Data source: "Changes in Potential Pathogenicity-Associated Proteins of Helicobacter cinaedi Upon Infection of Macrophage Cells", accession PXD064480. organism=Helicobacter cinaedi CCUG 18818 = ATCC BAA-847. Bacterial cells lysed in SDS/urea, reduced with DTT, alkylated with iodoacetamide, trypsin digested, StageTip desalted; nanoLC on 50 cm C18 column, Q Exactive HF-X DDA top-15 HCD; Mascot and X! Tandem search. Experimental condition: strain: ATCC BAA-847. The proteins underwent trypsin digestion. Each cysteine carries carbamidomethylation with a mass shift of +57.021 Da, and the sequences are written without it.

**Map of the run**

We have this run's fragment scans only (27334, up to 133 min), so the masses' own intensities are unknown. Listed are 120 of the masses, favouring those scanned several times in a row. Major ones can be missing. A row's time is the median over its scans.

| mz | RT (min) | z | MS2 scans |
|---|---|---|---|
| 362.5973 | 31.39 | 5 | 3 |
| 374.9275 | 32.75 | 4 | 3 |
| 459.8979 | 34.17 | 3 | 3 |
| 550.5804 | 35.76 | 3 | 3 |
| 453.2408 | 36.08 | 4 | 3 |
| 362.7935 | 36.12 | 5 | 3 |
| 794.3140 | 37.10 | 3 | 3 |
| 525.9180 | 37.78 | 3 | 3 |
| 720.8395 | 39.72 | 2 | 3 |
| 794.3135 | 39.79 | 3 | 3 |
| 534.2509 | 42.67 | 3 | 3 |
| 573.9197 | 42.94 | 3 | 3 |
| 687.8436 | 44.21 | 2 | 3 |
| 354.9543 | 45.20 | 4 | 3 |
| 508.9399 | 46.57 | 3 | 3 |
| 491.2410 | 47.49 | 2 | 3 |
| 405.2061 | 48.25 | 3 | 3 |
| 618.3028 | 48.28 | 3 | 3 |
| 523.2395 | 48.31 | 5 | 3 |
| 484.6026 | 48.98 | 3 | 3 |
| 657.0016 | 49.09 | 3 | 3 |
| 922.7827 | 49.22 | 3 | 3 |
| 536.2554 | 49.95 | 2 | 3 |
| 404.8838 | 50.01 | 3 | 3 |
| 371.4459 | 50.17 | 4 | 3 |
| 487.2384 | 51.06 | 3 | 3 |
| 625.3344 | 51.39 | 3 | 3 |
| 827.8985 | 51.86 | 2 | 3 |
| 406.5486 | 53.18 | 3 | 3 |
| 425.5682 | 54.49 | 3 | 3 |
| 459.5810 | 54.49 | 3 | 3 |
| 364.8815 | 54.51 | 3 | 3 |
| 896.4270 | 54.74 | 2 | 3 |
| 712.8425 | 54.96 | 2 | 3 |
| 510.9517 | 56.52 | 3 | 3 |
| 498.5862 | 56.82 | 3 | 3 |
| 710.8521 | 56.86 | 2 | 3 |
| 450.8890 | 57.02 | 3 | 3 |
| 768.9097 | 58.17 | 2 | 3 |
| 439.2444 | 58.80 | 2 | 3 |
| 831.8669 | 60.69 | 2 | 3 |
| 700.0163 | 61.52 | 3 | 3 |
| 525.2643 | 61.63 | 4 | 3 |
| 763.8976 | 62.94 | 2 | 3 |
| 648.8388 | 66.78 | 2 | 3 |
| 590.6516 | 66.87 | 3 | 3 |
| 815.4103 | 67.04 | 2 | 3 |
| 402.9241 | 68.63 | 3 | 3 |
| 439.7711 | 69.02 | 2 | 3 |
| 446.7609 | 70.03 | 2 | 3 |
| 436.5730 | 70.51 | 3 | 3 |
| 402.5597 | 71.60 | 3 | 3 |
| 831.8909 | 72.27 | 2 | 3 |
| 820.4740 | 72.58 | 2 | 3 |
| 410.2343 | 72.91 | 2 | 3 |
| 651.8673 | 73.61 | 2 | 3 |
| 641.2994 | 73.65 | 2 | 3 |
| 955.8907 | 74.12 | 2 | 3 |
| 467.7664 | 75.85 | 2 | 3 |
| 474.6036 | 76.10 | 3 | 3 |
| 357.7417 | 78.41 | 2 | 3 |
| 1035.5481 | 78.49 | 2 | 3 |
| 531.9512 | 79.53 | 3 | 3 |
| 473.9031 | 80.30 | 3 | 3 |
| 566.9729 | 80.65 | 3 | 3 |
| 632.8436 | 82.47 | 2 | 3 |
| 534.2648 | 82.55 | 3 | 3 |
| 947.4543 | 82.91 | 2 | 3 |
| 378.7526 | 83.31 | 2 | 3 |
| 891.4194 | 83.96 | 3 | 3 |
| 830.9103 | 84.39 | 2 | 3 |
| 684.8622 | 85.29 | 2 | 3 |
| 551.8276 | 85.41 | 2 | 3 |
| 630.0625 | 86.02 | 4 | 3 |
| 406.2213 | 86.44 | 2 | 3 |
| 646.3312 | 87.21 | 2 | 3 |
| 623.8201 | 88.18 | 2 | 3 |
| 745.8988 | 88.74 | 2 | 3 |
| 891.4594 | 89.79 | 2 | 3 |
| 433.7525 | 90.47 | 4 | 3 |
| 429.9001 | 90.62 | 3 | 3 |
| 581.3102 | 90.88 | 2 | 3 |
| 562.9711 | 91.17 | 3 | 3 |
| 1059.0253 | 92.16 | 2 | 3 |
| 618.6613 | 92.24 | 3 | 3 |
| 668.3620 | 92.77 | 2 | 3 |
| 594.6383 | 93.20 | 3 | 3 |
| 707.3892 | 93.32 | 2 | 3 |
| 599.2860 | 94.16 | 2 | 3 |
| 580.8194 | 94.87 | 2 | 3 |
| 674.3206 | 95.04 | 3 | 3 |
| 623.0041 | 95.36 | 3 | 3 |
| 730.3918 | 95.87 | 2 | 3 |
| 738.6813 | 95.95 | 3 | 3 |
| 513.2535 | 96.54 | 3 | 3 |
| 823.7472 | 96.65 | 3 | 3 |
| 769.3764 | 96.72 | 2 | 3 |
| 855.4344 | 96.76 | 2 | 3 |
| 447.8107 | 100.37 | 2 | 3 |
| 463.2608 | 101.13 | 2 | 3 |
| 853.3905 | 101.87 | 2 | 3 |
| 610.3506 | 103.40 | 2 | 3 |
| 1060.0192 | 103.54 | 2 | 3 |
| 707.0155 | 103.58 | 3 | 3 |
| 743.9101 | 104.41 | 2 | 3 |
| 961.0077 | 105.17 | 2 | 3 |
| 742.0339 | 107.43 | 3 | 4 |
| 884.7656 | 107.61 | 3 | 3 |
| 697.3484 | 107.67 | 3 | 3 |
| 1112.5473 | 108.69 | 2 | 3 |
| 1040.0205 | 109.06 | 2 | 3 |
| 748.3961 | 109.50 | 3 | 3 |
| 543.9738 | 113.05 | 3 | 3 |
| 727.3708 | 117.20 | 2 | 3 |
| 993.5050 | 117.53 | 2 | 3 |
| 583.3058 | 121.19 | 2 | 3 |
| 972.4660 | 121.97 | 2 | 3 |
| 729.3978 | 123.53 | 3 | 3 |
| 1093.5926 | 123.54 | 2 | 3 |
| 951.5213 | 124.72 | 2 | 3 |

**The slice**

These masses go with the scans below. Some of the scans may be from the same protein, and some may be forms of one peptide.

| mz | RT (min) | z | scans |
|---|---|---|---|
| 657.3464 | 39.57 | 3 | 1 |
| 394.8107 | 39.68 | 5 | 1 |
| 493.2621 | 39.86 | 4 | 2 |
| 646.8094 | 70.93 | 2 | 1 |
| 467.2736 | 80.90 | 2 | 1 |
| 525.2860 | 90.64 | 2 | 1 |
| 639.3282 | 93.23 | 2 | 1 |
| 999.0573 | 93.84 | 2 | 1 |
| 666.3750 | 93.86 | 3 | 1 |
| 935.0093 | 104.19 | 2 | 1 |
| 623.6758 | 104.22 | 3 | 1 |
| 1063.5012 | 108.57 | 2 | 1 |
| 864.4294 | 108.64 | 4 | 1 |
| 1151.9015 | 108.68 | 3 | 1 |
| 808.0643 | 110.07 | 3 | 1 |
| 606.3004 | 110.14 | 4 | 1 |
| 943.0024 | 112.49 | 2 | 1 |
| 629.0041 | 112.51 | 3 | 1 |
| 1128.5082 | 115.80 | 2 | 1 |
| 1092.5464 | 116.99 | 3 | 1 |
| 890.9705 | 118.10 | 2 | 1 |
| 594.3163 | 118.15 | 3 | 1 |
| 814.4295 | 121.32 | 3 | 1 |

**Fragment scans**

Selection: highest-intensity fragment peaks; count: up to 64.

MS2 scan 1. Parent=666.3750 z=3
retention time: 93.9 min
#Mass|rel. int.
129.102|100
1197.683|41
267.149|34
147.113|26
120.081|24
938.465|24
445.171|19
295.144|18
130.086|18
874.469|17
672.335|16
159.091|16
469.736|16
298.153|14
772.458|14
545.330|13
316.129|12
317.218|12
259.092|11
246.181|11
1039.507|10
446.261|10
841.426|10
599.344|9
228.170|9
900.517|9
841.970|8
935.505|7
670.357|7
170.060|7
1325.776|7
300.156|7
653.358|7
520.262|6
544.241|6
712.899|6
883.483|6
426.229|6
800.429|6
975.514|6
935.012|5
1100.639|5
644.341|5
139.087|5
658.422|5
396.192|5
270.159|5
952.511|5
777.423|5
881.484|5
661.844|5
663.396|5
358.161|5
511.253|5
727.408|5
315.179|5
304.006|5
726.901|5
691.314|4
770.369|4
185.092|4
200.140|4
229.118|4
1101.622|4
Peptide candidates:
  KWEEVKPSLQNIVEAVK, probability 99%
From: 5-methyltetrahydropteroyltriglutamate--homocysteine S-methyltransferase (metE, A0AAI8QHW5)
Labelled peaks:
ion	m/z
y1-H2O	129.102
y1-NH3	130.086
y1	147.113
immonium W	159.091
y2-H2O	228.170
y2	246.181
b2-NH3	298.153
internal-VEA	300.156
b2	315.179
y3	317.218
internal-EEV	358.161
internal-WEE	445.171
y4	446.261
internal-WEEV	544.241
y5	545.330
y11^2	599.344
a5	644.341
internal-PSLQNI	653.358
y6	658.422
b11-NH3^2	661.844
y12^2	663.396
b11^2	670.357
b5	672.335
b12^2	726.901
b12^2 13C	727.408
y7	772.458
b6	800.429
y15^2	841.970
y8-NH3	883.483
y8	900.517
y16^2	935.012
y10	1100.639
y11	1197.683
y12	1325.776

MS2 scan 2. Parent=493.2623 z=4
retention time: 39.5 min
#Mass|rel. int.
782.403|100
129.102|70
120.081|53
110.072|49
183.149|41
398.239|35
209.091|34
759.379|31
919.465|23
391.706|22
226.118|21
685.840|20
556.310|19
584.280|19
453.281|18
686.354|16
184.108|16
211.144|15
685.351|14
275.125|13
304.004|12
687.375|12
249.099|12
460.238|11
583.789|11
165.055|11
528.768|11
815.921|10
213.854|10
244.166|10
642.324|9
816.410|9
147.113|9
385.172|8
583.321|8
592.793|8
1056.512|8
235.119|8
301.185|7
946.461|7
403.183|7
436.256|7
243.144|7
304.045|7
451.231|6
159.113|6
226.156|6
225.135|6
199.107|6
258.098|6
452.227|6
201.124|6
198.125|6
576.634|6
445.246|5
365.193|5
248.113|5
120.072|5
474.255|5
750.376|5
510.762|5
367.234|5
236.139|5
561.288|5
Peptide candidates:
  NKPIFSVQHHPEASPGPK, probability 99%
From: Carbamoyl phosphate synthase small chain (carA, A0AAI8MKJ3)
Labelled peaks:
ion	m/z
immonium H	110.072
immonium F	120.081
y1-H2O	129.102
y1	147.113
internal-PI-CO	183.149
internal-PI	211.144
b2-H2O	225.135
b2-NH3	226.118
y2-H2O	226.156
internal-HP	235.119
b2	243.144
y2	244.166
internal-HH	275.125
y3	301.185
internal-VQH	365.193
internal-PEAS	385.172
y8^2	391.706
y4	398.239
internal-QHH	403.183
b4-NH3	436.256
internal-PIFS	445.246
y9-H2O^2	451.231
internal-SVQH	452.227
b4	453.281
y9^2	460.238
y10^2	528.768
y6	556.310
y16^3	576.634
b5-NH3	583.321
y11-H2O^2	583.789
y11-NH3^2	584.280
y11^2	592.793
y12^2	642.324
y7	685.351
y13^2	685.840
b6	687.375
y14-H2O^2	750.376
y14^2	759.379
y8	782.403
y15^2	815.921
y9	919.465
y10	1056.512

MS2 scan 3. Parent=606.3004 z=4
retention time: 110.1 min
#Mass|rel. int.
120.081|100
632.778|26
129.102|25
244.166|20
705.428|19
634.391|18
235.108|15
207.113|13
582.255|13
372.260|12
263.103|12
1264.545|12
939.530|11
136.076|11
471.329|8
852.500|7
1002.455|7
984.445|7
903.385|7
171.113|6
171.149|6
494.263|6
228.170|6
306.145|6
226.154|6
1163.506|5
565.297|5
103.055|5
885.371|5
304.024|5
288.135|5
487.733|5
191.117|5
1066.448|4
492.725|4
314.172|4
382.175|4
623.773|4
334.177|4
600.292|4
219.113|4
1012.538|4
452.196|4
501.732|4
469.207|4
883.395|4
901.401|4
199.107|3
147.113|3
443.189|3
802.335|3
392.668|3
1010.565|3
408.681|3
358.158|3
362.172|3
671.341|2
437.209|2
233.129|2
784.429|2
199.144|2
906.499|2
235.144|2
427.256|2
Peptide candidates:
  TPYTHTDSVFDFASFAYVKPK at M+1, probability 99%
From: Carbamoyl phosphate synthase small chain (carA, A0AAI8MKJ3)
Labelled peaks:
ion	m/z
immonium F	120.081
y1-H2O	129.102
immonium Y	136.076
y1	147.113
a2	171.113
internal-FA-CO	191.117
b2	199.107
internal-SF-CO	207.113
internal-FA	219.113
y2-H2O	226.154
internal-VK	228.170
internal-SF	235.108
y2	244.166
internal-FD	263.103
internal-FAS-H2O	288.135
internal-FAS	306.145
a3	334.177
b3	362.172
y3	372.260
internal-FAY	382.175
b7^2	408.681
b8-H2O^2	443.189
b8^2	452.196
internal-SFAY	469.207
y4	471.329
b9-H2O^2	492.725
b9^2	501.732
b11-H2O^2	623.773
b11^2	632.778
y5	634.391
y6	705.428
y7	852.500
b8-H2O	885.371
b8	903.385
y8	939.530
b9-H2O	984.445
b9	1002.455
y9	1010.565
b11	1264.545

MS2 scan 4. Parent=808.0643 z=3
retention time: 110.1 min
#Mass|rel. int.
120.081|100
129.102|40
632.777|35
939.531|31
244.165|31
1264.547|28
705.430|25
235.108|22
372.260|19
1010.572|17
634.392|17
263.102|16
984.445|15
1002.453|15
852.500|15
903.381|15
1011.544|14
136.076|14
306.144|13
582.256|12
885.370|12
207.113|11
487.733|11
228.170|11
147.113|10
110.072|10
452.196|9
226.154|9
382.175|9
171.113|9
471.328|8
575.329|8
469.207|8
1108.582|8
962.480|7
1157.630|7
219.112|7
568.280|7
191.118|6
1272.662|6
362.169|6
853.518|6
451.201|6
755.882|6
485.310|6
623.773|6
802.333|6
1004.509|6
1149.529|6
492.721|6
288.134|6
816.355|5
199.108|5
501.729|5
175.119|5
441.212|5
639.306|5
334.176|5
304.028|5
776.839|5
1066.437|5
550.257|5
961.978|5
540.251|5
Peptide candidates:
  TPYTHTDSVFDFASFAYVKPK at M+1, probability 99%
From: Carbamoyl phosphate synthase small chain (carA, A0AAI8MKJ3)
Labelled peaks:
ion	m/z
immonium H	110.072
immonium F	120.081
y1-H2O	129.102
immonium Y	136.076
y1	147.113
a2	171.113
internal-FA-CO	191.118
b2	199.108
internal-SF-CO	207.113
internal-FA	219.112
y2-H2O	226.154
internal-VK	228.170
internal-SF	235.108
y2	244.165
internal-FD	263.102
internal-FAS-H2O	288.134
internal-FAS	306.144
a3	334.176
b3	362.169
y3	372.260
internal-FAY	382.175
b8^2	452.196
internal-SFAY	469.207
y4	471.328
b9-H2O^2	492.721
b9^2	501.729
b11-H2O^2	623.773
b11^2	632.777
y5	634.392
y6	705.430
b7	816.355
y7	852.500
b8-H2O	885.370
b8	903.381
y8	939.531
b9-H2O	984.445
b9	1002.453
y9	1010.572
b10	1149.529
y10	1157.630
b11	1264.547
y11	1272.662

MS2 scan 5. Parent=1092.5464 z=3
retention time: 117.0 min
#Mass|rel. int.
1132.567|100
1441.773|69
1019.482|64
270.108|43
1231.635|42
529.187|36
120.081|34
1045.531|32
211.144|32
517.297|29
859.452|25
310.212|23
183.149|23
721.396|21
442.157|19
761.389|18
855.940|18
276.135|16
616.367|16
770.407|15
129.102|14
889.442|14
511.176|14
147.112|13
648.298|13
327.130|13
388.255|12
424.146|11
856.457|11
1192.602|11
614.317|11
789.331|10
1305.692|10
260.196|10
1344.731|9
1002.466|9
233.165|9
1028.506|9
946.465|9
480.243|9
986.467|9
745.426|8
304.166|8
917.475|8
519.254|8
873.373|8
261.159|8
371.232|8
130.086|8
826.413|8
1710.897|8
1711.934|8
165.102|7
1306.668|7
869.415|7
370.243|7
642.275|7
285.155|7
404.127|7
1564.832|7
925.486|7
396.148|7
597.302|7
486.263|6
Peptide candidates:
  FQKDEIQGVFLSN[Deamidated]GPGDPLVLCNEVEQIK at M+1, probability 90%
From: Carbamoyl phosphate synthase small chain (carA, A0AAI8MKJ3)
Labelled peaks:
ion	m/z
immonium F	120.081
y1-H2O	129.102
y1-NH3	130.086
y1	147.112
internal-PL-CO	183.149
internal-PL	211.144
internal-FL-CO	233.165
y2	260.196
internal-FL	261.159
internal-N[Deamidated]GP	270.108
b2	276.135
internal-QGV	285.155
internal-GVF	304.166
internal-PLV	310.212
internal-N[Deamidated]GPG	327.130
y3-H2O	370.243
y3-NH3	371.232
y3	388.255
internal-CNE	404.127
internal-PGDPL	480.243
y4	517.297
b4	519.254
y5	616.367
b5	648.298
y12^2	721.396
b6	761.389
y15^2	855.940
y7	859.452
b7	889.442
b8	946.465
y8-NH3	1002.466
y8	1019.482
b9-NH3	1028.506
b9	1045.531
y9	1132.567
b10	1192.602
y10	1231.635
b11	1305.692
y11	1344.731
y12	1441.773

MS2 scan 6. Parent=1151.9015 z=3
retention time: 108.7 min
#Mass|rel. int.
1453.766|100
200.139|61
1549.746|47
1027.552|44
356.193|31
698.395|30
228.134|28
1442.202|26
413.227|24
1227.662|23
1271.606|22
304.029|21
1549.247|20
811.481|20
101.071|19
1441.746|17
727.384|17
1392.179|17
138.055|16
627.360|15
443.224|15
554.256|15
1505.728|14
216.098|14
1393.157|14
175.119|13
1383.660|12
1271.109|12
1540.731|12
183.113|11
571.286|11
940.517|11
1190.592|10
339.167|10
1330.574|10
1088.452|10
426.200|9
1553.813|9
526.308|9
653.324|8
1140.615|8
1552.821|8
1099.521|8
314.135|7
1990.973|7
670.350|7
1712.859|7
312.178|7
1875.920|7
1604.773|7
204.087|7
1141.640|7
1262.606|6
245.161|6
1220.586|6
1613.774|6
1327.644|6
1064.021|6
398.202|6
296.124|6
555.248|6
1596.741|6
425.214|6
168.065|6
Peptide candidates:
  NLQSGAVEITAQNHNYCVPESISEIATITHR at M+1, probability 99%
From: Carbamoyl phosphate synthase small chain (carA, A0AAI8MKJ3)
Labelled peaks:
ion	m/z
immonium Q	101.071
y1	175.119
a2	200.139
internal-QS	216.098
b2	228.134
internal-PES-H2O	296.124
y2	312.178
internal-PES	314.135
b3-NH3	339.167
b3	356.193
y3	413.227
b4-H2O	425.214
b4-NH3	426.200
b4	443.224
y4	526.308
b6-NH3	554.256
b6	571.286
y5	627.360
b7-NH3	653.324
b7	670.350
y6	698.395
y13^2	727.384
y7	811.481
y8	940.517
y9	1027.552
y18^2	1064.021
y21^2	1220.586
y11	1227.662
y22-NH3^2	1262.606
y22^2	1271.109
y22^2 13C	1271.606
y23^2	1327.644
y24-NH3^2	1383.660
y24^2	1392.179
y13	1453.766
y27^2	1505.728
y28-NH3^2	1540.731
y28^2	1549.247
y28^2 13C	1549.746
y14	1552.821
y14 13C	1553.813
y29-NH3^2	1604.773
y15	1712.859
y16	1875.920

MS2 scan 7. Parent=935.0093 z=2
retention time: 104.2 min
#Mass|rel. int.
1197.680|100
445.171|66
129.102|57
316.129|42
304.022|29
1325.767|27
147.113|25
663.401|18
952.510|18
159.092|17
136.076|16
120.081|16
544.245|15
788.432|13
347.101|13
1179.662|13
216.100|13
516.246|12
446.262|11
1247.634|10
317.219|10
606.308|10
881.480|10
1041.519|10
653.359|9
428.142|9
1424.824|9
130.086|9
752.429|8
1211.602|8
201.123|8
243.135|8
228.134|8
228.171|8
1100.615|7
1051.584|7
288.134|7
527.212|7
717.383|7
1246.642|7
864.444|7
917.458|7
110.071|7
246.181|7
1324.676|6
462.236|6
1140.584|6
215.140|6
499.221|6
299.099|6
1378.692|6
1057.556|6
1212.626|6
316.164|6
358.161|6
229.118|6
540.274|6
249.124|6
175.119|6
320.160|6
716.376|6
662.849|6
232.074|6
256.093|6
Relative to scan 1, the neutral mass is about 128.10 Da lighter. The peaks in common include that scan's y1, y2, y3, y4, y10, y11, y12 and y12^2. Shifted by that mass, divided by the ion's charge: scan 1's b5 to 544.245 (b4 here), b11^2 to 606.308 (b10^2 here), b12^2 to 662.849 (b11^2 here).
Peptide candidates:
  WEEVKPSLQNIVEAVK, probability 99%
From: 5-methyltetrahydropteroyltriglutamate--homocysteine S-methyltransferase (metE, A0AAI8QHW5)
Labelled peaks:
ion	m/z
y1-H2O	129.102
y1-NH3	130.086
y1	147.113
immonium W	159.092
internal-SL	201.123
internal-NI	228.134
y2-H2O	228.171
internal-EV	229.118
y2	246.181
a2	288.134
b2	316.129
y3	317.219
internal-EEV	358.161
b3	445.171
y4	446.262
a4	516.246
b9-H2O^2	540.274
b4	544.245
b10^2	606.308
internal-PSLQNI	653.359
b11^2	662.849
y12^2	663.401
y10	1100.615
y11-H2O	1179.662
y11	1197.680
b10	1211.602
b11	1324.676
y12	1325.767
y13	1424.824

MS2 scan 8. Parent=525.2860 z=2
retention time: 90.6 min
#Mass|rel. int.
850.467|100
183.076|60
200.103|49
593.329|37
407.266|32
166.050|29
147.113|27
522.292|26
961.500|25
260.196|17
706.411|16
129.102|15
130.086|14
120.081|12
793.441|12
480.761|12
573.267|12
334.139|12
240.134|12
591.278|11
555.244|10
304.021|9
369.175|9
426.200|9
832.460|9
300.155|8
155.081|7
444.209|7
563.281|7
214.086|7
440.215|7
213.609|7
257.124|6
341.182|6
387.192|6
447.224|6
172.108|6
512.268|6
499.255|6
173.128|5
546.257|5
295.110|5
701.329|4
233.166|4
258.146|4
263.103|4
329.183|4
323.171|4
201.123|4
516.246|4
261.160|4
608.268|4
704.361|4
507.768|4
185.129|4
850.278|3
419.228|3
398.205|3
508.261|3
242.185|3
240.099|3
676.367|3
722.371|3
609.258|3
Peptide candidates:
  AQGSLADFLK, probability 99%
From: Carbamoyl phosphate synthase small chain (carA, A0AAI8MKJ3)
Labelled peaks:
ion	m/z
immonium F	120.081
y1-H2O	129.102
y1-NH3	130.086
y1	147.113
a2	172.108
internal-SL-CO	173.128
b2-NH3	183.076
internal-LA	185.129
b2	200.103
internal-SL	201.123
internal-FL-CO	233.166
b3-NH3	240.099
internal-GSL-H2O	240.134
y2-H2O	242.185
b3	257.124
internal-GSL	258.146
y2	260.196
internal-FL	261.160
internal-DF	263.103
internal-LAD	300.155
internal-GSLA	329.183
internal-ADF	334.139
y3	407.266
b5-NH3	440.215
internal-LADF	447.224
y9-H2O^2	480.761
y4	522.292
y5	593.329
y6	706.411
y7	793.441
y8-H2O	832.460
y8	850.467
y9-NH3	961.500

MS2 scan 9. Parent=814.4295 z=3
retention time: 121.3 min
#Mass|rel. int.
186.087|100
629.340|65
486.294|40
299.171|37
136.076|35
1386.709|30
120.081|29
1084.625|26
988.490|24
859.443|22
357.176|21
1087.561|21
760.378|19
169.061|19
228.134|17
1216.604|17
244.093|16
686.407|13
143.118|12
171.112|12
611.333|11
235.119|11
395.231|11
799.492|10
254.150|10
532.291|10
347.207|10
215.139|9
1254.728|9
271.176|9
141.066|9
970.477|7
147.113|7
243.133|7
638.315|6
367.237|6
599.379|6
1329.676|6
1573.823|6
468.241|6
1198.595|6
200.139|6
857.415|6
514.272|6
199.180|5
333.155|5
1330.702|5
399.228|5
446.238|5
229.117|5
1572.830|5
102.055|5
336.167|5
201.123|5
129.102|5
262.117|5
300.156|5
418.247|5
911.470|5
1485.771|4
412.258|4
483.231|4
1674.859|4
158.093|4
Peptide candidates:
  ANILNELTSVGLEVEVMPHTFK, probability 99%
From: Carbamoyl phosphate synthase small chain (carA, A0AAI8MKJ3)
Labelled peaks:
ion	m/z
immonium E	102.055
immonium F	120.081
y1-H2O	129.102
y1	147.113
a2	158.093
b2-NH3	169.061
b2	186.087
internal-EV-CO	201.123
internal-LT	215.139
internal-EV	229.117
internal-PH	235.119
internal-EL	243.133
internal-NE	244.093
a3	271.176
b3	299.171
internal-GLE	300.156
internal-PHT	336.167
internal-LNE	357.176
y3	395.231
b4	412.258
internal-PHTF	483.231
y4-H2O	514.272
y4	532.291
y5-H2O	611.333
y5	629.340
b6-NH3	638.315
y6	760.378
y7	859.443
y8-H2O	970.477
y8	988.490
y9	1087.561
y10-H2O	1198.595
y10	1216.604
y11	1329.676
y12	1386.709
y13	1485.771
y14	1572.830
y14 13C	1573.823
Likely interfering peptide: VAGFGIGDIISLPIEK [z=2] - b2 171.112, b3 228.134, y4 486.294, y5 599.379, y6 686.407, y7 799.492, y10 1084.625, y12 1254.728

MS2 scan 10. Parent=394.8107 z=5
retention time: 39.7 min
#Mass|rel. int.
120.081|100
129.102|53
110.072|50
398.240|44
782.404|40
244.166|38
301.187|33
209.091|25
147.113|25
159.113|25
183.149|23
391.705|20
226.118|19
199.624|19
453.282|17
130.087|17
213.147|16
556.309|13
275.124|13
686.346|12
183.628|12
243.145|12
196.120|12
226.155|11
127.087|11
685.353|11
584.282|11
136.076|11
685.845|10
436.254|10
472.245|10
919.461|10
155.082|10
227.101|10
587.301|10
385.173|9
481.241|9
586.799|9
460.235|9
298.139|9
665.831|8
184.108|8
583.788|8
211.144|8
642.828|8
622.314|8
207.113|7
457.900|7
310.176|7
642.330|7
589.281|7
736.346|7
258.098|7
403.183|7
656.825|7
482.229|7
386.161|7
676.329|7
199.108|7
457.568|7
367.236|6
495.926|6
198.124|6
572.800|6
Same neutral mass as scan 2, at another charge and at about the same time. The peaks in common include that scan's y6, y7, y8, y8^2, y9, y9^2, y12^2 and y13^2.
Peptide candidates:
  NKPIFSVQHHPEASPGPK, probability 99%
From: Carbamoyl phosphate synthase small chain (carA, A0AAI8MKJ3)
Labelled peaks:
ion	m/z
immonium H	110.072
immonium F	120.081
internal-PG-CO	127.087
y1-H2O	129.102
y1-NH3	130.087
y1	147.113
internal-PG	155.082
internal-PI-CO	183.149
internal-PE-CO	199.108
y4^2	199.624
internal-PE-H2O	209.091
internal-PI	211.144
b2-NH3	226.118
y2-H2O	226.155
internal-PE	227.101
b2	243.145
y2	244.166
internal-HH	275.124
internal-PEA	298.139
y3	301.187
internal-PEAS	385.173
y8^2	391.705
y4	398.240
internal-QHH	403.183
b4-NH3	436.254
b4	453.282
y13^3	457.568
y13^3 13C	457.900
y9^2	460.235
b12^3	472.245
b13^3	495.926
y6	556.309
y11-H2O^2	583.788
y11-NH3^2	584.282
y12^2	642.330
y12^2 13C	642.828
y7	685.353
y13^2	685.845
y13^2 13C	686.346
y8	782.404
y9	919.461

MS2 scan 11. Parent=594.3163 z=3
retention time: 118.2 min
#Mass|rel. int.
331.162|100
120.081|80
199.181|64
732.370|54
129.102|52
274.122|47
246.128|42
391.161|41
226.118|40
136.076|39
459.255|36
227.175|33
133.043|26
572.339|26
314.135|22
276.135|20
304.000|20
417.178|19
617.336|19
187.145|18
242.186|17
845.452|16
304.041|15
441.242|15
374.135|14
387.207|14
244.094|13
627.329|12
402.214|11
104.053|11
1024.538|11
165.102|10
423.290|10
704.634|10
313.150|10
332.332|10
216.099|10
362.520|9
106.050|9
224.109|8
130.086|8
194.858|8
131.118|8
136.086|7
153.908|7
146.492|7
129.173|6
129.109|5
Peptide candidates:
  ILFQDFATLCLKPQS, probability 99%
From: Carbamoyl phosphate synthase small chain (carA, A0AAI8MKJ3)
Labelled peaks:
ion	m/z
y1	106.050
immonium F	120.081
immonium C(cam)	133.043
a2	199.181
y2-H2O	216.099
internal-PQ	226.118
b2	227.175
internal-LK	242.186
internal-QD	244.094
internal-LC-CO	246.128
internal-LC	274.122
internal-FQ	276.135
y3-H2O	313.150
y3-NH3	314.135
y3	331.162
internal-LCL	387.207
internal-FQD	391.161
internal-CLK	402.214
y4-H2O	441.242
y4	459.255
y5	572.339
b5	617.336
y6	732.370
y7	845.452

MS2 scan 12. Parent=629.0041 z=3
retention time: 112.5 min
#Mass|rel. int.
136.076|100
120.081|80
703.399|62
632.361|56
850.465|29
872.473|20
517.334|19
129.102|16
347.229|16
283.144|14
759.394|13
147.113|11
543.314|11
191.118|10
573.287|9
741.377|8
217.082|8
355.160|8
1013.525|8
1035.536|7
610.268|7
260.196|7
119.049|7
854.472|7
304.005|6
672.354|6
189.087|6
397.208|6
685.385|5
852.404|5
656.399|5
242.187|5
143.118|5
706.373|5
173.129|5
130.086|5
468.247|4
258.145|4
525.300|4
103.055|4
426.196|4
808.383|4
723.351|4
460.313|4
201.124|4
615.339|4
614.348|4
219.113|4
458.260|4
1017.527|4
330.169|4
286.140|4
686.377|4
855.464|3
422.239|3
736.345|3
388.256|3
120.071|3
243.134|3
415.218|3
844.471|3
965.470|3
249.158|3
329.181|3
Peptide candidates:
  SELKDVSLYFAN[Deamidated]GLSLK, probability 99%
From: Carbamoyl phosphate synthase small chain (carA, A0AAI8MKJ3)
Labelled peaks:
ion	m/z
immonium F	120.081
y1-H2O	129.102
y1-NH3	130.086
immonium Y	136.076
y1	147.113
internal-SL-CO	173.129
a2	189.087
internal-FA-CO	191.118
internal-SL	201.124
b2	217.082
internal-FA	219.113
y2-H2O	242.187
internal-EL	243.134
internal-GLS	258.145
y2	260.196
internal-N[Deamidated]GL	286.140
b3	330.169
y3	347.229
internal-DVSL	415.218
b4	458.260
y4	460.313
y5	517.334
b5	573.287
y6-H2O	614.348
y6-NH3	615.339
y6	632.361
b6	672.354
y7-H2O	685.385
y7-NH3	686.377
y7	703.399
b7-H2O	741.377
b7	759.394
y8	850.465
b8	872.473
y9	1013.525
b9-H2O	1017.527
b9	1035.536

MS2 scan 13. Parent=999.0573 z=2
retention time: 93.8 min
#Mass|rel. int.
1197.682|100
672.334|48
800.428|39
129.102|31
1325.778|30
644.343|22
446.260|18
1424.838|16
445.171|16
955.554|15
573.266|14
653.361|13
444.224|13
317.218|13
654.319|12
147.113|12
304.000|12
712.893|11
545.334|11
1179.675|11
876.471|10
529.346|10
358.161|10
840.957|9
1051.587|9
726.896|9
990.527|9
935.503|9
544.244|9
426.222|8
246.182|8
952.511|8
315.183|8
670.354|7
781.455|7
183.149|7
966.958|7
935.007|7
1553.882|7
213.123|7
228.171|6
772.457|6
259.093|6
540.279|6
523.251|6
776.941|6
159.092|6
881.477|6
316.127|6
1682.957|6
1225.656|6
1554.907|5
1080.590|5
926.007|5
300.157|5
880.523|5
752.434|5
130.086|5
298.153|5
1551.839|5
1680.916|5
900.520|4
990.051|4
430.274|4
The same neutral mass as scan 1, at another charge and at about the same time. The peaks in common include that scan's y3, y4, y5, y7, y8, y11, y12 and y16^2.
Peptide candidates:
  KWEEVKPSLQNIVEAVK, probability 99%
From: 5-methyltetrahydropteroyltriglutamate--homocysteine S-methyltransferase (metE, A0AAI8QHW5)
Labelled peaks:
ion	m/z
y1-H2O	129.102
y1-NH3	130.086
y1	147.113
immonium W	159.092
y2-H2O	228.171
y2	246.182
internal-EE	259.093
b2-NH3	298.153
internal-VEA	300.157
b2	315.183
internal-WE	316.127
y3	317.218
internal-EEV	358.161
b3	444.224
internal-WEE	445.171
y4	446.260
internal-PSLQN	540.279
internal-WEEV	544.244
y5	545.334
b4	573.266
a5	644.343
internal-PSLQNI	653.361
b5-H2O	654.319
b11^2	670.354
b5	672.334
b12^2	726.896
y7	772.457
b6	800.428
b14^2	840.957
b15^2	876.471
y8	900.520
b16^2	926.007
y16^2	935.007
y16^2 13C	935.503
prec-H2O^2	990.051
b9-NH3	1080.590
y11-H2O	1179.675
y11	1197.682
b10	1225.656
y12	1325.778
y13	1424.838
b13	1551.839
y14	1553.882
b14	1680.916
y15	1682.957

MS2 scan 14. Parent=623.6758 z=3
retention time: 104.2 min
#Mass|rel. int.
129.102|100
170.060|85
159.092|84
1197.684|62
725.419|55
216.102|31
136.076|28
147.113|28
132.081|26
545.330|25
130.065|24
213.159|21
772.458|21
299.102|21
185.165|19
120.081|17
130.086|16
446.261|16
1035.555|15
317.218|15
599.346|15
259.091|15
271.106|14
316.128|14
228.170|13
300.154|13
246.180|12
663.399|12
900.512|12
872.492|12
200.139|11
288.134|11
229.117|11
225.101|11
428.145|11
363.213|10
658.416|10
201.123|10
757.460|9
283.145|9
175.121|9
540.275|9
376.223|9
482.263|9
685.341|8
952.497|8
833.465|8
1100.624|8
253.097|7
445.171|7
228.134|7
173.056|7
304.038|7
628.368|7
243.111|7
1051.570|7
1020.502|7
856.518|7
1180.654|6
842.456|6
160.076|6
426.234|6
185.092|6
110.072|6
The same neutral mass as scan 7, at another charge and at about the same time. Shared peaks include scan 7's b3, y1, y2, y3, y4, y10, y11 and y12^2.
Peptide candidates:
  WEEVKPSLQNIVEAVK, probability 99%
From: 5-methyltetrahydropteroyltriglutamate--homocysteine S-methyltransferase (metE, A0AAI8QHW5)
Labelled peaks:
ion	m/z
y1-H2O	129.102
y1-NH3	130.086
y1	147.113
immonium W	159.092
y2-H2O	228.170
y2	246.180
a2	288.134
internal-VEA	300.154
b2	316.128
y3	317.218
internal-PSLQ	426.234
b3	445.171
y4	446.261
b9-H2O^2	540.275
y5	545.330
y11^2	599.346
y6	658.416
y12^2	663.399
y7	772.458
y15-NH3^2	833.465
y8	900.512
y10	1100.624
y11-NH3	1180.654
y11	1197.684
Likely interfering peptide: VLYFPPSLSPK [z=2] - b2 213.159, b3 376.223, y6 628.368, y7 725.419, y8 872.492, y9 1035.555

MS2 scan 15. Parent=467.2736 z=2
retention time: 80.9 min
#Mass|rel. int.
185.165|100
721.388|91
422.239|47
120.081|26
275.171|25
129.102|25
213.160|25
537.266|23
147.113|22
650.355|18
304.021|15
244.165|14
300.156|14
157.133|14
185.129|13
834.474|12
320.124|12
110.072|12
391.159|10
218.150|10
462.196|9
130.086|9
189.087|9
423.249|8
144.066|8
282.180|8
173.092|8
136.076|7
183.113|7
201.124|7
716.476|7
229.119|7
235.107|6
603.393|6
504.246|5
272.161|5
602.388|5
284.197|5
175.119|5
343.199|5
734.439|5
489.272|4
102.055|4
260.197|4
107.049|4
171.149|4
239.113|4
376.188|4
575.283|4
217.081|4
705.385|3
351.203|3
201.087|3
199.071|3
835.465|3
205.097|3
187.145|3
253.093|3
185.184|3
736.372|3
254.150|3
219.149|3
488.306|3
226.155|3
Peptide candidates:
  VIAIDFGAK, probability 99%
From: Carbamoyl phosphate synthase small chain (carA, A0AAI8MKJ3)
Labelled peaks:
ion	m/z
immonium F	120.081
y1-H2O	129.102
y1-NH3	130.086
y1	147.113
internal-IA-CO	157.133
internal-IA	185.129
a2	185.165
y2-NH3	201.124
internal-FG	205.097
b2	213.160
y2	218.150
internal-ID	229.119
y3	275.171
b3	284.197
internal-AID	300.156
internal-DFG	320.124
internal-IDF	376.188
internal-DFGA	391.159
y4	422.239
y5	537.266
y6	650.355
y7	721.388
y8	834.474

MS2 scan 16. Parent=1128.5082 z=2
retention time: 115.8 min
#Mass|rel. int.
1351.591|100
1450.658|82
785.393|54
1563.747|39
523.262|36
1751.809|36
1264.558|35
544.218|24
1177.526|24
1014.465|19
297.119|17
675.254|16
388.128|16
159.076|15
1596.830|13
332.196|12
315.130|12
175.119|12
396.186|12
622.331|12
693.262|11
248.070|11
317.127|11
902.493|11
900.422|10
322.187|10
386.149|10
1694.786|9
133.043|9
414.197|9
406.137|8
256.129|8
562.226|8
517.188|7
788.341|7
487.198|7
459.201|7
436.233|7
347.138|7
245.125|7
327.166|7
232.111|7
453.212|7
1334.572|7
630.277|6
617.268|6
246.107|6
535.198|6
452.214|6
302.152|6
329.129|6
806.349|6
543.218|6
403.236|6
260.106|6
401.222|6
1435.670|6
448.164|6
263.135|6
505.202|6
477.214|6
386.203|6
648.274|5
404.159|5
Peptide candidates:
  SASCVGMIVSSYNDYVSNFR, probability 99%
From: Carbamoyl phosphate synthase small chain (carA, A0AAI8MKJ3)
Labelled peaks:
ion	m/z
immonium C(cam)	133.043
b2	159.076
y1	175.119
internal-CV-CO	232.111
b3	246.107
internal-SC	248.070
internal-CV	260.106
internal-GMI	302.152
internal-CVG	317.127
y2	322.187
internal-SCV-H2O	329.129
internal-SCV	347.138
b4-H2O	388.128
internal-VGMI	401.222
internal-SCVG	404.159
b4	406.137
y3	436.233
a5	477.214
b5-H2O	487.198
b5	505.202
y4	523.262
b6-H2O	544.218
b6	562.226
y5	622.331
b7-H2O	675.254
b7	693.262
y6	785.393
b8-H2O	788.341
b8	806.349
y7	900.422
y8	1014.465
y9	1177.526
y10	1264.558
y11-NH3	1334.572
y11	1351.591
y12	1450.658
y13	1563.747
y14	1694.786
y15	1751.809

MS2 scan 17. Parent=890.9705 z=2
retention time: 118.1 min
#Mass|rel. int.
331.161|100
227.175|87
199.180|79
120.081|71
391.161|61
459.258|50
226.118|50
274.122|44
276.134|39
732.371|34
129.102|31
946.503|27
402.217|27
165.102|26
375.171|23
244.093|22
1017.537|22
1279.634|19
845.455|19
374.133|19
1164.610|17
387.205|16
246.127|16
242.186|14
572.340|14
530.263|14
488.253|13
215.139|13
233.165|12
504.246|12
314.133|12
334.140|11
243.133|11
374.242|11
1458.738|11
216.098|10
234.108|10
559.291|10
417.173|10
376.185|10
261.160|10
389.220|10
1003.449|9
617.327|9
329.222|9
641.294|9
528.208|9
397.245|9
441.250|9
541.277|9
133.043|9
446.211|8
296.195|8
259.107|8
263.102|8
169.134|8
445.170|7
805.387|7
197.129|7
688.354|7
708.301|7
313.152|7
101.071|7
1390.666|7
Same neutral mass as scan 11, at another charge and at about the same time. Recurring here: scan 11's b2, b5, y3, y4, y5, y6 and y7.
Peptide candidates:
  ILFQDFATLCLKPQS, probability 99%
From: Carbamoyl phosphate synthase small chain (carA, A0AAI8MKJ3)
Labelled peaks:
ion	m/z
immonium Q	101.071
immonium F	120.081
immonium C(cam)	133.043
internal-TL-H2O	197.129
a2	199.180
internal-TL	215.139
y2-H2O	216.098
internal-PQ	226.118
b2	227.175
internal-LF-CO	233.165
y2	234.108
internal-LK	242.186
internal-QD	244.093
internal-LC-CO	246.127
internal-LF	261.160
internal-DF	263.102
internal-LC	274.122
internal-FQ	276.134
y3-H2O	313.152
y3-NH3	314.133
y3	331.161
internal-DFA	334.140
b3	374.242
internal-TLC	375.171
internal-LCL	387.205
internal-LFQ	389.220
internal-FQD	391.161
internal-CLK	402.217
y4-H2O	441.250
y4	459.258
internal-TLCL	488.253
internal-LFQD	504.246
y5	572.340
b5	617.327
y6	732.371
y7	845.455
y8	946.503
y9	1017.537
y10	1164.610
y11	1279.634
y12-NH3	1390.666

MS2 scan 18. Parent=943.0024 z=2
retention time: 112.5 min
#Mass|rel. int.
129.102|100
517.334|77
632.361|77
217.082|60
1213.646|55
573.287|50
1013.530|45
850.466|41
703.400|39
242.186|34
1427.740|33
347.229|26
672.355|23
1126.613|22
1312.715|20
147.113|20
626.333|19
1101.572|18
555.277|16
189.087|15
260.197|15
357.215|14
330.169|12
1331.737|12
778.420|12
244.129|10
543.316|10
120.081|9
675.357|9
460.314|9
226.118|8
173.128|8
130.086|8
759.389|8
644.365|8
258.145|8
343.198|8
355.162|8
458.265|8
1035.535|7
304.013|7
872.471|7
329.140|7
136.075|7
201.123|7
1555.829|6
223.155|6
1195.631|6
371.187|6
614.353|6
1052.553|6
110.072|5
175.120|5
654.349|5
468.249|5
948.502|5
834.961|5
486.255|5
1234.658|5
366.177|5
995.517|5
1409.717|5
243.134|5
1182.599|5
The same neutral mass as scan 12, at another charge and at about the same time. Shared peaks include scan 12's y2, y3, y4, y5, y6, y7, y8 and y9.
Peptide candidates:
  SELKDVSLYFAN[Deamidated]GLSLK, probability 99%
From: Carbamoyl phosphate synthase small chain (carA, A0AAI8MKJ3)
Labelled peaks:
ion	m/z
immonium F	120.081
y1-H2O	129.102
y1-NH3	130.086
immonium Y	136.075
y1	147.113
internal-SL-CO	173.128
a2	189.087
internal-SL	201.123
b2	217.082
y2-H2O	242.186
internal-EL	243.134
internal-KD	244.129
internal-GLS	258.145
y2	260.197
b3	330.169
internal-KDV	343.198
y3	347.229
internal-LKD	357.215
b4	458.265
y4	460.314
internal-ELKD	486.255
y5	517.334
b5-H2O	555.277
b5	573.287
y6-H2O	614.353
y6	632.361
a6	644.365
b6-H2O	654.349
b6	672.355
y7	703.400
b7	759.389
y14^2	778.420
y15^2	834.961
y8	850.466
b8	872.471
y9-H2O	995.517
y9	1013.530
b9	1035.535
y10	1126.613
b10	1182.599
y11-H2O	1195.631
y11	1213.646
y12	1312.715
y13	1427.740
y14	1555.829

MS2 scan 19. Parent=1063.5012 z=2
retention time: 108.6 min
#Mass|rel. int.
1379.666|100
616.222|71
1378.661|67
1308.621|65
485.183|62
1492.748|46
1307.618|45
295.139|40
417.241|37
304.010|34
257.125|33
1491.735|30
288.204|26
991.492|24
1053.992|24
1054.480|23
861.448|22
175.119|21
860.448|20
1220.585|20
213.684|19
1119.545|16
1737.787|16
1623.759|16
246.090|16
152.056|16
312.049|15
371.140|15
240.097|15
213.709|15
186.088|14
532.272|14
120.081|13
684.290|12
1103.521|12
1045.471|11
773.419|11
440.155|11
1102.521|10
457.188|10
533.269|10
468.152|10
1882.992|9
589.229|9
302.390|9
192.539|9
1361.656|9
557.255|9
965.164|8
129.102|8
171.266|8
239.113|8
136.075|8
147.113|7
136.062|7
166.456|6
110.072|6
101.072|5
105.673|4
Peptide candidates:
  QGAMNMIASTQMSQIDELR at M+2, probability 98%
From: Carbamoyl phosphate synthase small chain (carA, A0AAI8MKJ3)
Labelled peaks:
ion	m/z
a1	101.072
y1	175.119
b2	186.088
b3-H2O	239.113
b3-NH3	240.097
internal-MN	246.090
b3	257.125
y2	288.204
b4-NH3	371.140
y3	417.241
b5-NH3	485.183
y4	532.272
b6-NH3	616.222
y6	773.419
y7	860.448
y7 13C	861.448
y8	991.492
prec-NH3^2	1053.992
y9-NH3	1102.521
y9-NH3 13C	1103.521
y9	1119.545
y10	1220.585
y11	1307.618
y11 13C	1308.621
y12-NH3	1361.656
y12	1378.661
y12 13C	1379.666
y13	1491.735
y13 13C	1492.748

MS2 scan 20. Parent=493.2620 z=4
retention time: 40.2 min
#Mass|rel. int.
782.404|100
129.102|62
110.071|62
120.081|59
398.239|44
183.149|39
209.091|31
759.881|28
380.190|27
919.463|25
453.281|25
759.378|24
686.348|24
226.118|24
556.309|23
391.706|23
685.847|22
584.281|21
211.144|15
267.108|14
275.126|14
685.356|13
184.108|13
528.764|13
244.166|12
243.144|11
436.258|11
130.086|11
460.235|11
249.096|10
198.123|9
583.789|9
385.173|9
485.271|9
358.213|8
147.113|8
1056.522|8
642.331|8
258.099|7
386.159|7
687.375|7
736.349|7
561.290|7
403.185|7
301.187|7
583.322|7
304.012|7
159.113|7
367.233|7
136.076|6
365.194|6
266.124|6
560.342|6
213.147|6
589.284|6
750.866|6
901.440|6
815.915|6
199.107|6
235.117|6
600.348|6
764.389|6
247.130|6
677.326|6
Same precursor as scan 2. Shared peaks include scan 2's y9, y9^2, y10, y10^2, y12^2, y13^2, y14^2 and y15^2.
Peptide candidates:
  NKPIFSVQHHPEASPGPK, probability 99%
From: Carbamoyl phosphate synthase small chain (carA, A0AAI8MKJ3)
Labelled peaks:
ion	m/z
immonium H	110.071
immonium F	120.081
y1-H2O	129.102
y1-NH3	130.086
y1	147.113
internal-PI-CO	183.149
internal-PI	211.144
b2-NH3	226.118
internal-HP	235.117
b2	243.144
y2	244.166
internal-HH-CO	247.130
internal-QH	266.124
internal-HH	275.126
y3	301.187
internal-PIF	358.213
internal-VQH	365.194
internal-PEAS	385.173
y8^2	391.706
y4	398.239
internal-QHH	403.185
b4-NH3	436.258
b4	453.281
y9^2	460.235
y5	485.271
y10^2	528.764
y6	556.309
b5-NH3	583.322
y11-H2O^2	583.789
y11-NH3^2	584.281
b5	600.348
y12^2	642.331
y13-NH3^2	677.326
y7	685.356
y13^2	685.847
y13^2 13C	686.348
b6	687.375
y14-NH3^2	750.866
y14^2	759.378
y14^2 13C	759.881
y8-H2O	764.389
y8	782.404
y15^2	815.915
y9	919.463
y10	1056.522

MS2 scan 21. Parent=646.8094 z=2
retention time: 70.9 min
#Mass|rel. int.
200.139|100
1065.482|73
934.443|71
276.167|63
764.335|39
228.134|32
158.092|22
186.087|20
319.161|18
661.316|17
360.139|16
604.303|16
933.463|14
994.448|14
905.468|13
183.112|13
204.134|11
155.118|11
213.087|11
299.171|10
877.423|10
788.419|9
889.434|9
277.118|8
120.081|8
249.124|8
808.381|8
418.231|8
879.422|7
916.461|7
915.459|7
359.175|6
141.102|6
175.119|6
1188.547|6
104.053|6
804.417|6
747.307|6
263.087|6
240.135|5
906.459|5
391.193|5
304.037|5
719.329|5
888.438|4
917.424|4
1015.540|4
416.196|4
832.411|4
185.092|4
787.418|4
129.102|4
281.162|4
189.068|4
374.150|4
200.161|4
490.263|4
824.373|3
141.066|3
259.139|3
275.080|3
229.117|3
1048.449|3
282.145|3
Peptide candidates:
  NIMGICNVDTR, probability 99%
From: Carbamoyl phosphate synthase small chain (carA, A0AAI8MKJ3)
Labelled peaks:
ion	m/z
immonium M	104.053
y1-NH3	158.092
y1	175.119
internal-MG	189.068
a2	200.139
b2	228.134
y2-NH3	259.139
internal-CN	275.080
y2	276.167
b3	359.175
internal-CNV	374.150
y3	391.193
b4	416.196
y4	490.263
y5	604.303
y6-NH3	747.307
y6	764.335
y7	877.423
y8	934.443
y9-NH3	1048.449
y9	1065.482

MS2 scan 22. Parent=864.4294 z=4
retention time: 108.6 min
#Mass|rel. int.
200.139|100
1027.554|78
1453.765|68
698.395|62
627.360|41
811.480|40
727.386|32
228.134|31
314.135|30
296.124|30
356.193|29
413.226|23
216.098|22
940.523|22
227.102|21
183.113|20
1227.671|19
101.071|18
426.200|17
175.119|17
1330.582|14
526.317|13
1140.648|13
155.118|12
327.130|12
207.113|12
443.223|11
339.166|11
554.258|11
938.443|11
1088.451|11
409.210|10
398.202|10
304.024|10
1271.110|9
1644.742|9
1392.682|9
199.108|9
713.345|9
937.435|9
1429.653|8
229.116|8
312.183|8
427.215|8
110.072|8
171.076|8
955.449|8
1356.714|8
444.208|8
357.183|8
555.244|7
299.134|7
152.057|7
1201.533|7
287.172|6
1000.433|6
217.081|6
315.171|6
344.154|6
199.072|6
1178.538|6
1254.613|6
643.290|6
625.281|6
Peptide candidates:
  NLQSGAVEITAQNHNYCVPESISEIATITHR at M+2, probability 98%
From: Carbamoyl phosphate synthase small chain (carA, A0AAI8MKJ3)
Labelled peaks:
ion	m/z
immonium Q	101.071
immonium H	110.072
y1	175.119
internal-ES-H2O	199.072
internal-PE-CO	199.108
a2	200.139
internal-QS	216.098
internal-ES	217.081
internal-PE	227.102
b2	228.134
internal-PES-H2O	296.124
internal-PES	314.135
b3-NH3	339.166
b3	356.193
y3	413.226
b4-NH3	426.200
b4	443.223
b6-NH3	554.258
y5	627.360
internal-PESISE	643.290
y6	698.395
y13^2	727.386
y7	811.480
y8	940.523
y9	1027.554
y10	1140.648
y11	1227.671
y22^2	1271.110
y12	1356.714
y13	1453.765

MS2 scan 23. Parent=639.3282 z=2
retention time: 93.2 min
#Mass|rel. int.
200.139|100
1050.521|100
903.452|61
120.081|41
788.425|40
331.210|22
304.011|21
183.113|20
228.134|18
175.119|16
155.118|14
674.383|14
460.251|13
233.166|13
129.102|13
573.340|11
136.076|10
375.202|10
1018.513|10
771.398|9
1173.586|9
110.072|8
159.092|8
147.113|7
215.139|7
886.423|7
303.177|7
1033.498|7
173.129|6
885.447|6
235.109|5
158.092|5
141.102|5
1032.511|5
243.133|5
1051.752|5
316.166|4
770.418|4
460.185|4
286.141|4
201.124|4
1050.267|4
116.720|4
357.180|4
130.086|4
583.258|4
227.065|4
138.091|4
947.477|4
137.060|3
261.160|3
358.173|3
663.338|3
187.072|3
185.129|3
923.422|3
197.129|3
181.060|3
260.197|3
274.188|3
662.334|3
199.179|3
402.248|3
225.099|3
Peptide candidates:
  NLFDNTIEGVR, probability 99%
From: Carbamoyl phosphate synthase small chain (carA, A0AAI8MKJ3)
Labelled peaks:
ion	m/z
immonium F	120.081
y1-NH3	158.092
y1	175.119
internal-EG	187.072
internal-TI-H2O	197.129
a2	200.139
internal-TI	215.139
b2	228.134
internal-LF-CO	233.166
internal-IE	243.133
internal-LF	261.160
y2	274.188
internal-EGV	286.141
y3	331.210
b3-NH3	358.173
b3	375.202
y4	460.251
y5	573.340
y6	674.383
y7-H2O	770.418
y7-NH3	771.398
y7	788.425
y8-H2O	885.447
y8-NH3	886.423
y8	903.452
y9-H2O	1032.511
y9-NH3	1033.498
y9	1050.521

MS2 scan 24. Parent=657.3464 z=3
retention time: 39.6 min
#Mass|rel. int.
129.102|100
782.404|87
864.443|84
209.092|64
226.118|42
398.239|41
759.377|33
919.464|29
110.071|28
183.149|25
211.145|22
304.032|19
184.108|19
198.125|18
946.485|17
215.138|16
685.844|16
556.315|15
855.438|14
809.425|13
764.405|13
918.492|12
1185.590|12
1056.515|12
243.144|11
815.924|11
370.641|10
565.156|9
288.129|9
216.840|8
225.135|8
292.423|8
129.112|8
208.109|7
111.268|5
Same neutral mass as scan 10, in a different charge state and at about the same time. The peaks in common include scan 10's b2, y4, y6, y8, y9 and y13^2.
Peptide candidates:
  NKPIFSVQHHPEASPGPK, probability 99%
From: Carbamoyl phosphate synthase small chain (carA, A0AAI8MKJ3)
Labelled peaks:
ion	m/z
immonium H	110.071
y1-H2O	129.102
internal-PI-CO	183.149
internal-PI	211.145
b2-H2O	225.135
b2-NH3	226.118
b2	243.144
y4	398.239
y6	556.315
y13^2	685.844
y14^2	759.377
y8-H2O	764.405
y8	782.404
y15^2	815.924
b16-NH3^2	855.438
y16^2	864.443
y9	919.464
y10	1056.515

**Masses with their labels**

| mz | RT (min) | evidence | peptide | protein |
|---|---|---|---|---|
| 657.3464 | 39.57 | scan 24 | NKPIFSVQHHPEASPGPK | carA |
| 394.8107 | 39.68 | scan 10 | NKPIFSVQHHPEASPGPK | carA |
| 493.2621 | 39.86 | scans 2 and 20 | NKPIFSVQHHPEASPGPK | carA |
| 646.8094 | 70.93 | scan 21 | NIMGICNVDTR | carA |
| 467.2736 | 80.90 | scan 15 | VIAIDFGAK | carA |
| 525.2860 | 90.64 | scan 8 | AQGSLADFLK | carA |
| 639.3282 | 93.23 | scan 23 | NLFDNTIEGVR | carA |
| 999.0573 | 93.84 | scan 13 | KWEEVKPSLQNIVEAVK | metE |
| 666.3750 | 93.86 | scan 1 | KWEEVKPSLQNIVEAVK | metE |
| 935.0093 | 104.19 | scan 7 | WEEVKPSLQNIVEAVK | metE |
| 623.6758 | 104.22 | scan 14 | WEEVKPSLQNIVEAVK | metE |
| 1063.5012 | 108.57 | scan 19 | QGAMNMIASTQMSQIDELR at M+2 | carA |
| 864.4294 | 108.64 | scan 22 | NLQSGAVEITAQNHNYCVPESISEIATITHR at M+2 | carA |
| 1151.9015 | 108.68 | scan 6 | NLQSGAVEITAQNHNYCVPESISEIATITHR at M+1 | carA |
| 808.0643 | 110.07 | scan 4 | TPYTHTDSVFDFASFAYVKPK at M+1 | carA |
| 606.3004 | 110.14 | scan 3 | TPYTHTDSVFDFASFAYVKPK at M+1 | carA |
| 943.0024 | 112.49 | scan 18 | SELKDVSLYFAN[Deamidated]GLSLK | carA |
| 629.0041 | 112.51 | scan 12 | SELKDVSLYFAN[Deamidated]GLSLK | carA |
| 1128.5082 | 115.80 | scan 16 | SASCVGMIVSSYNDYVSNFR | carA |
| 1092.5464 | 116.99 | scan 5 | FQKDEIQGVFLSN[Deamidated]GPGDPLVLCNEVEQIK at M+1 | carA |
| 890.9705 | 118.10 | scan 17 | ILFQDFATLCLKPQS | carA |
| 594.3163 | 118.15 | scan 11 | ILFQDFATLCLKPQS | carA |
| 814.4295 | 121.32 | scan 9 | ANILNELTSVGLEVEVMPHTFK | carA |

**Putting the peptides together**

- Scans 1, 7, 13 and 14: 2 peptides of 5-methyltetrahydropteroyltriglutamate--homocysteine S-methyltransferase (metE, A0AAI8QHW5). These scans cover residues 731-747 of its 751 residues.
- Scans 2, 3, 4, 5, 6, 8, 9, 10, 11, 12, 15, 16, 17, 18, 19, 20, 21, 22, 23 and 24: 13 peptides of Carbamoyl phosphate synthase small chain (carA, A0AAI8MKJ3). These scans cover residues 2-18, 76-105, 108-118, 127-145, 167-187, 193-223, 231-259, 302-343, 346-363 and 367-381 of its 381 residues.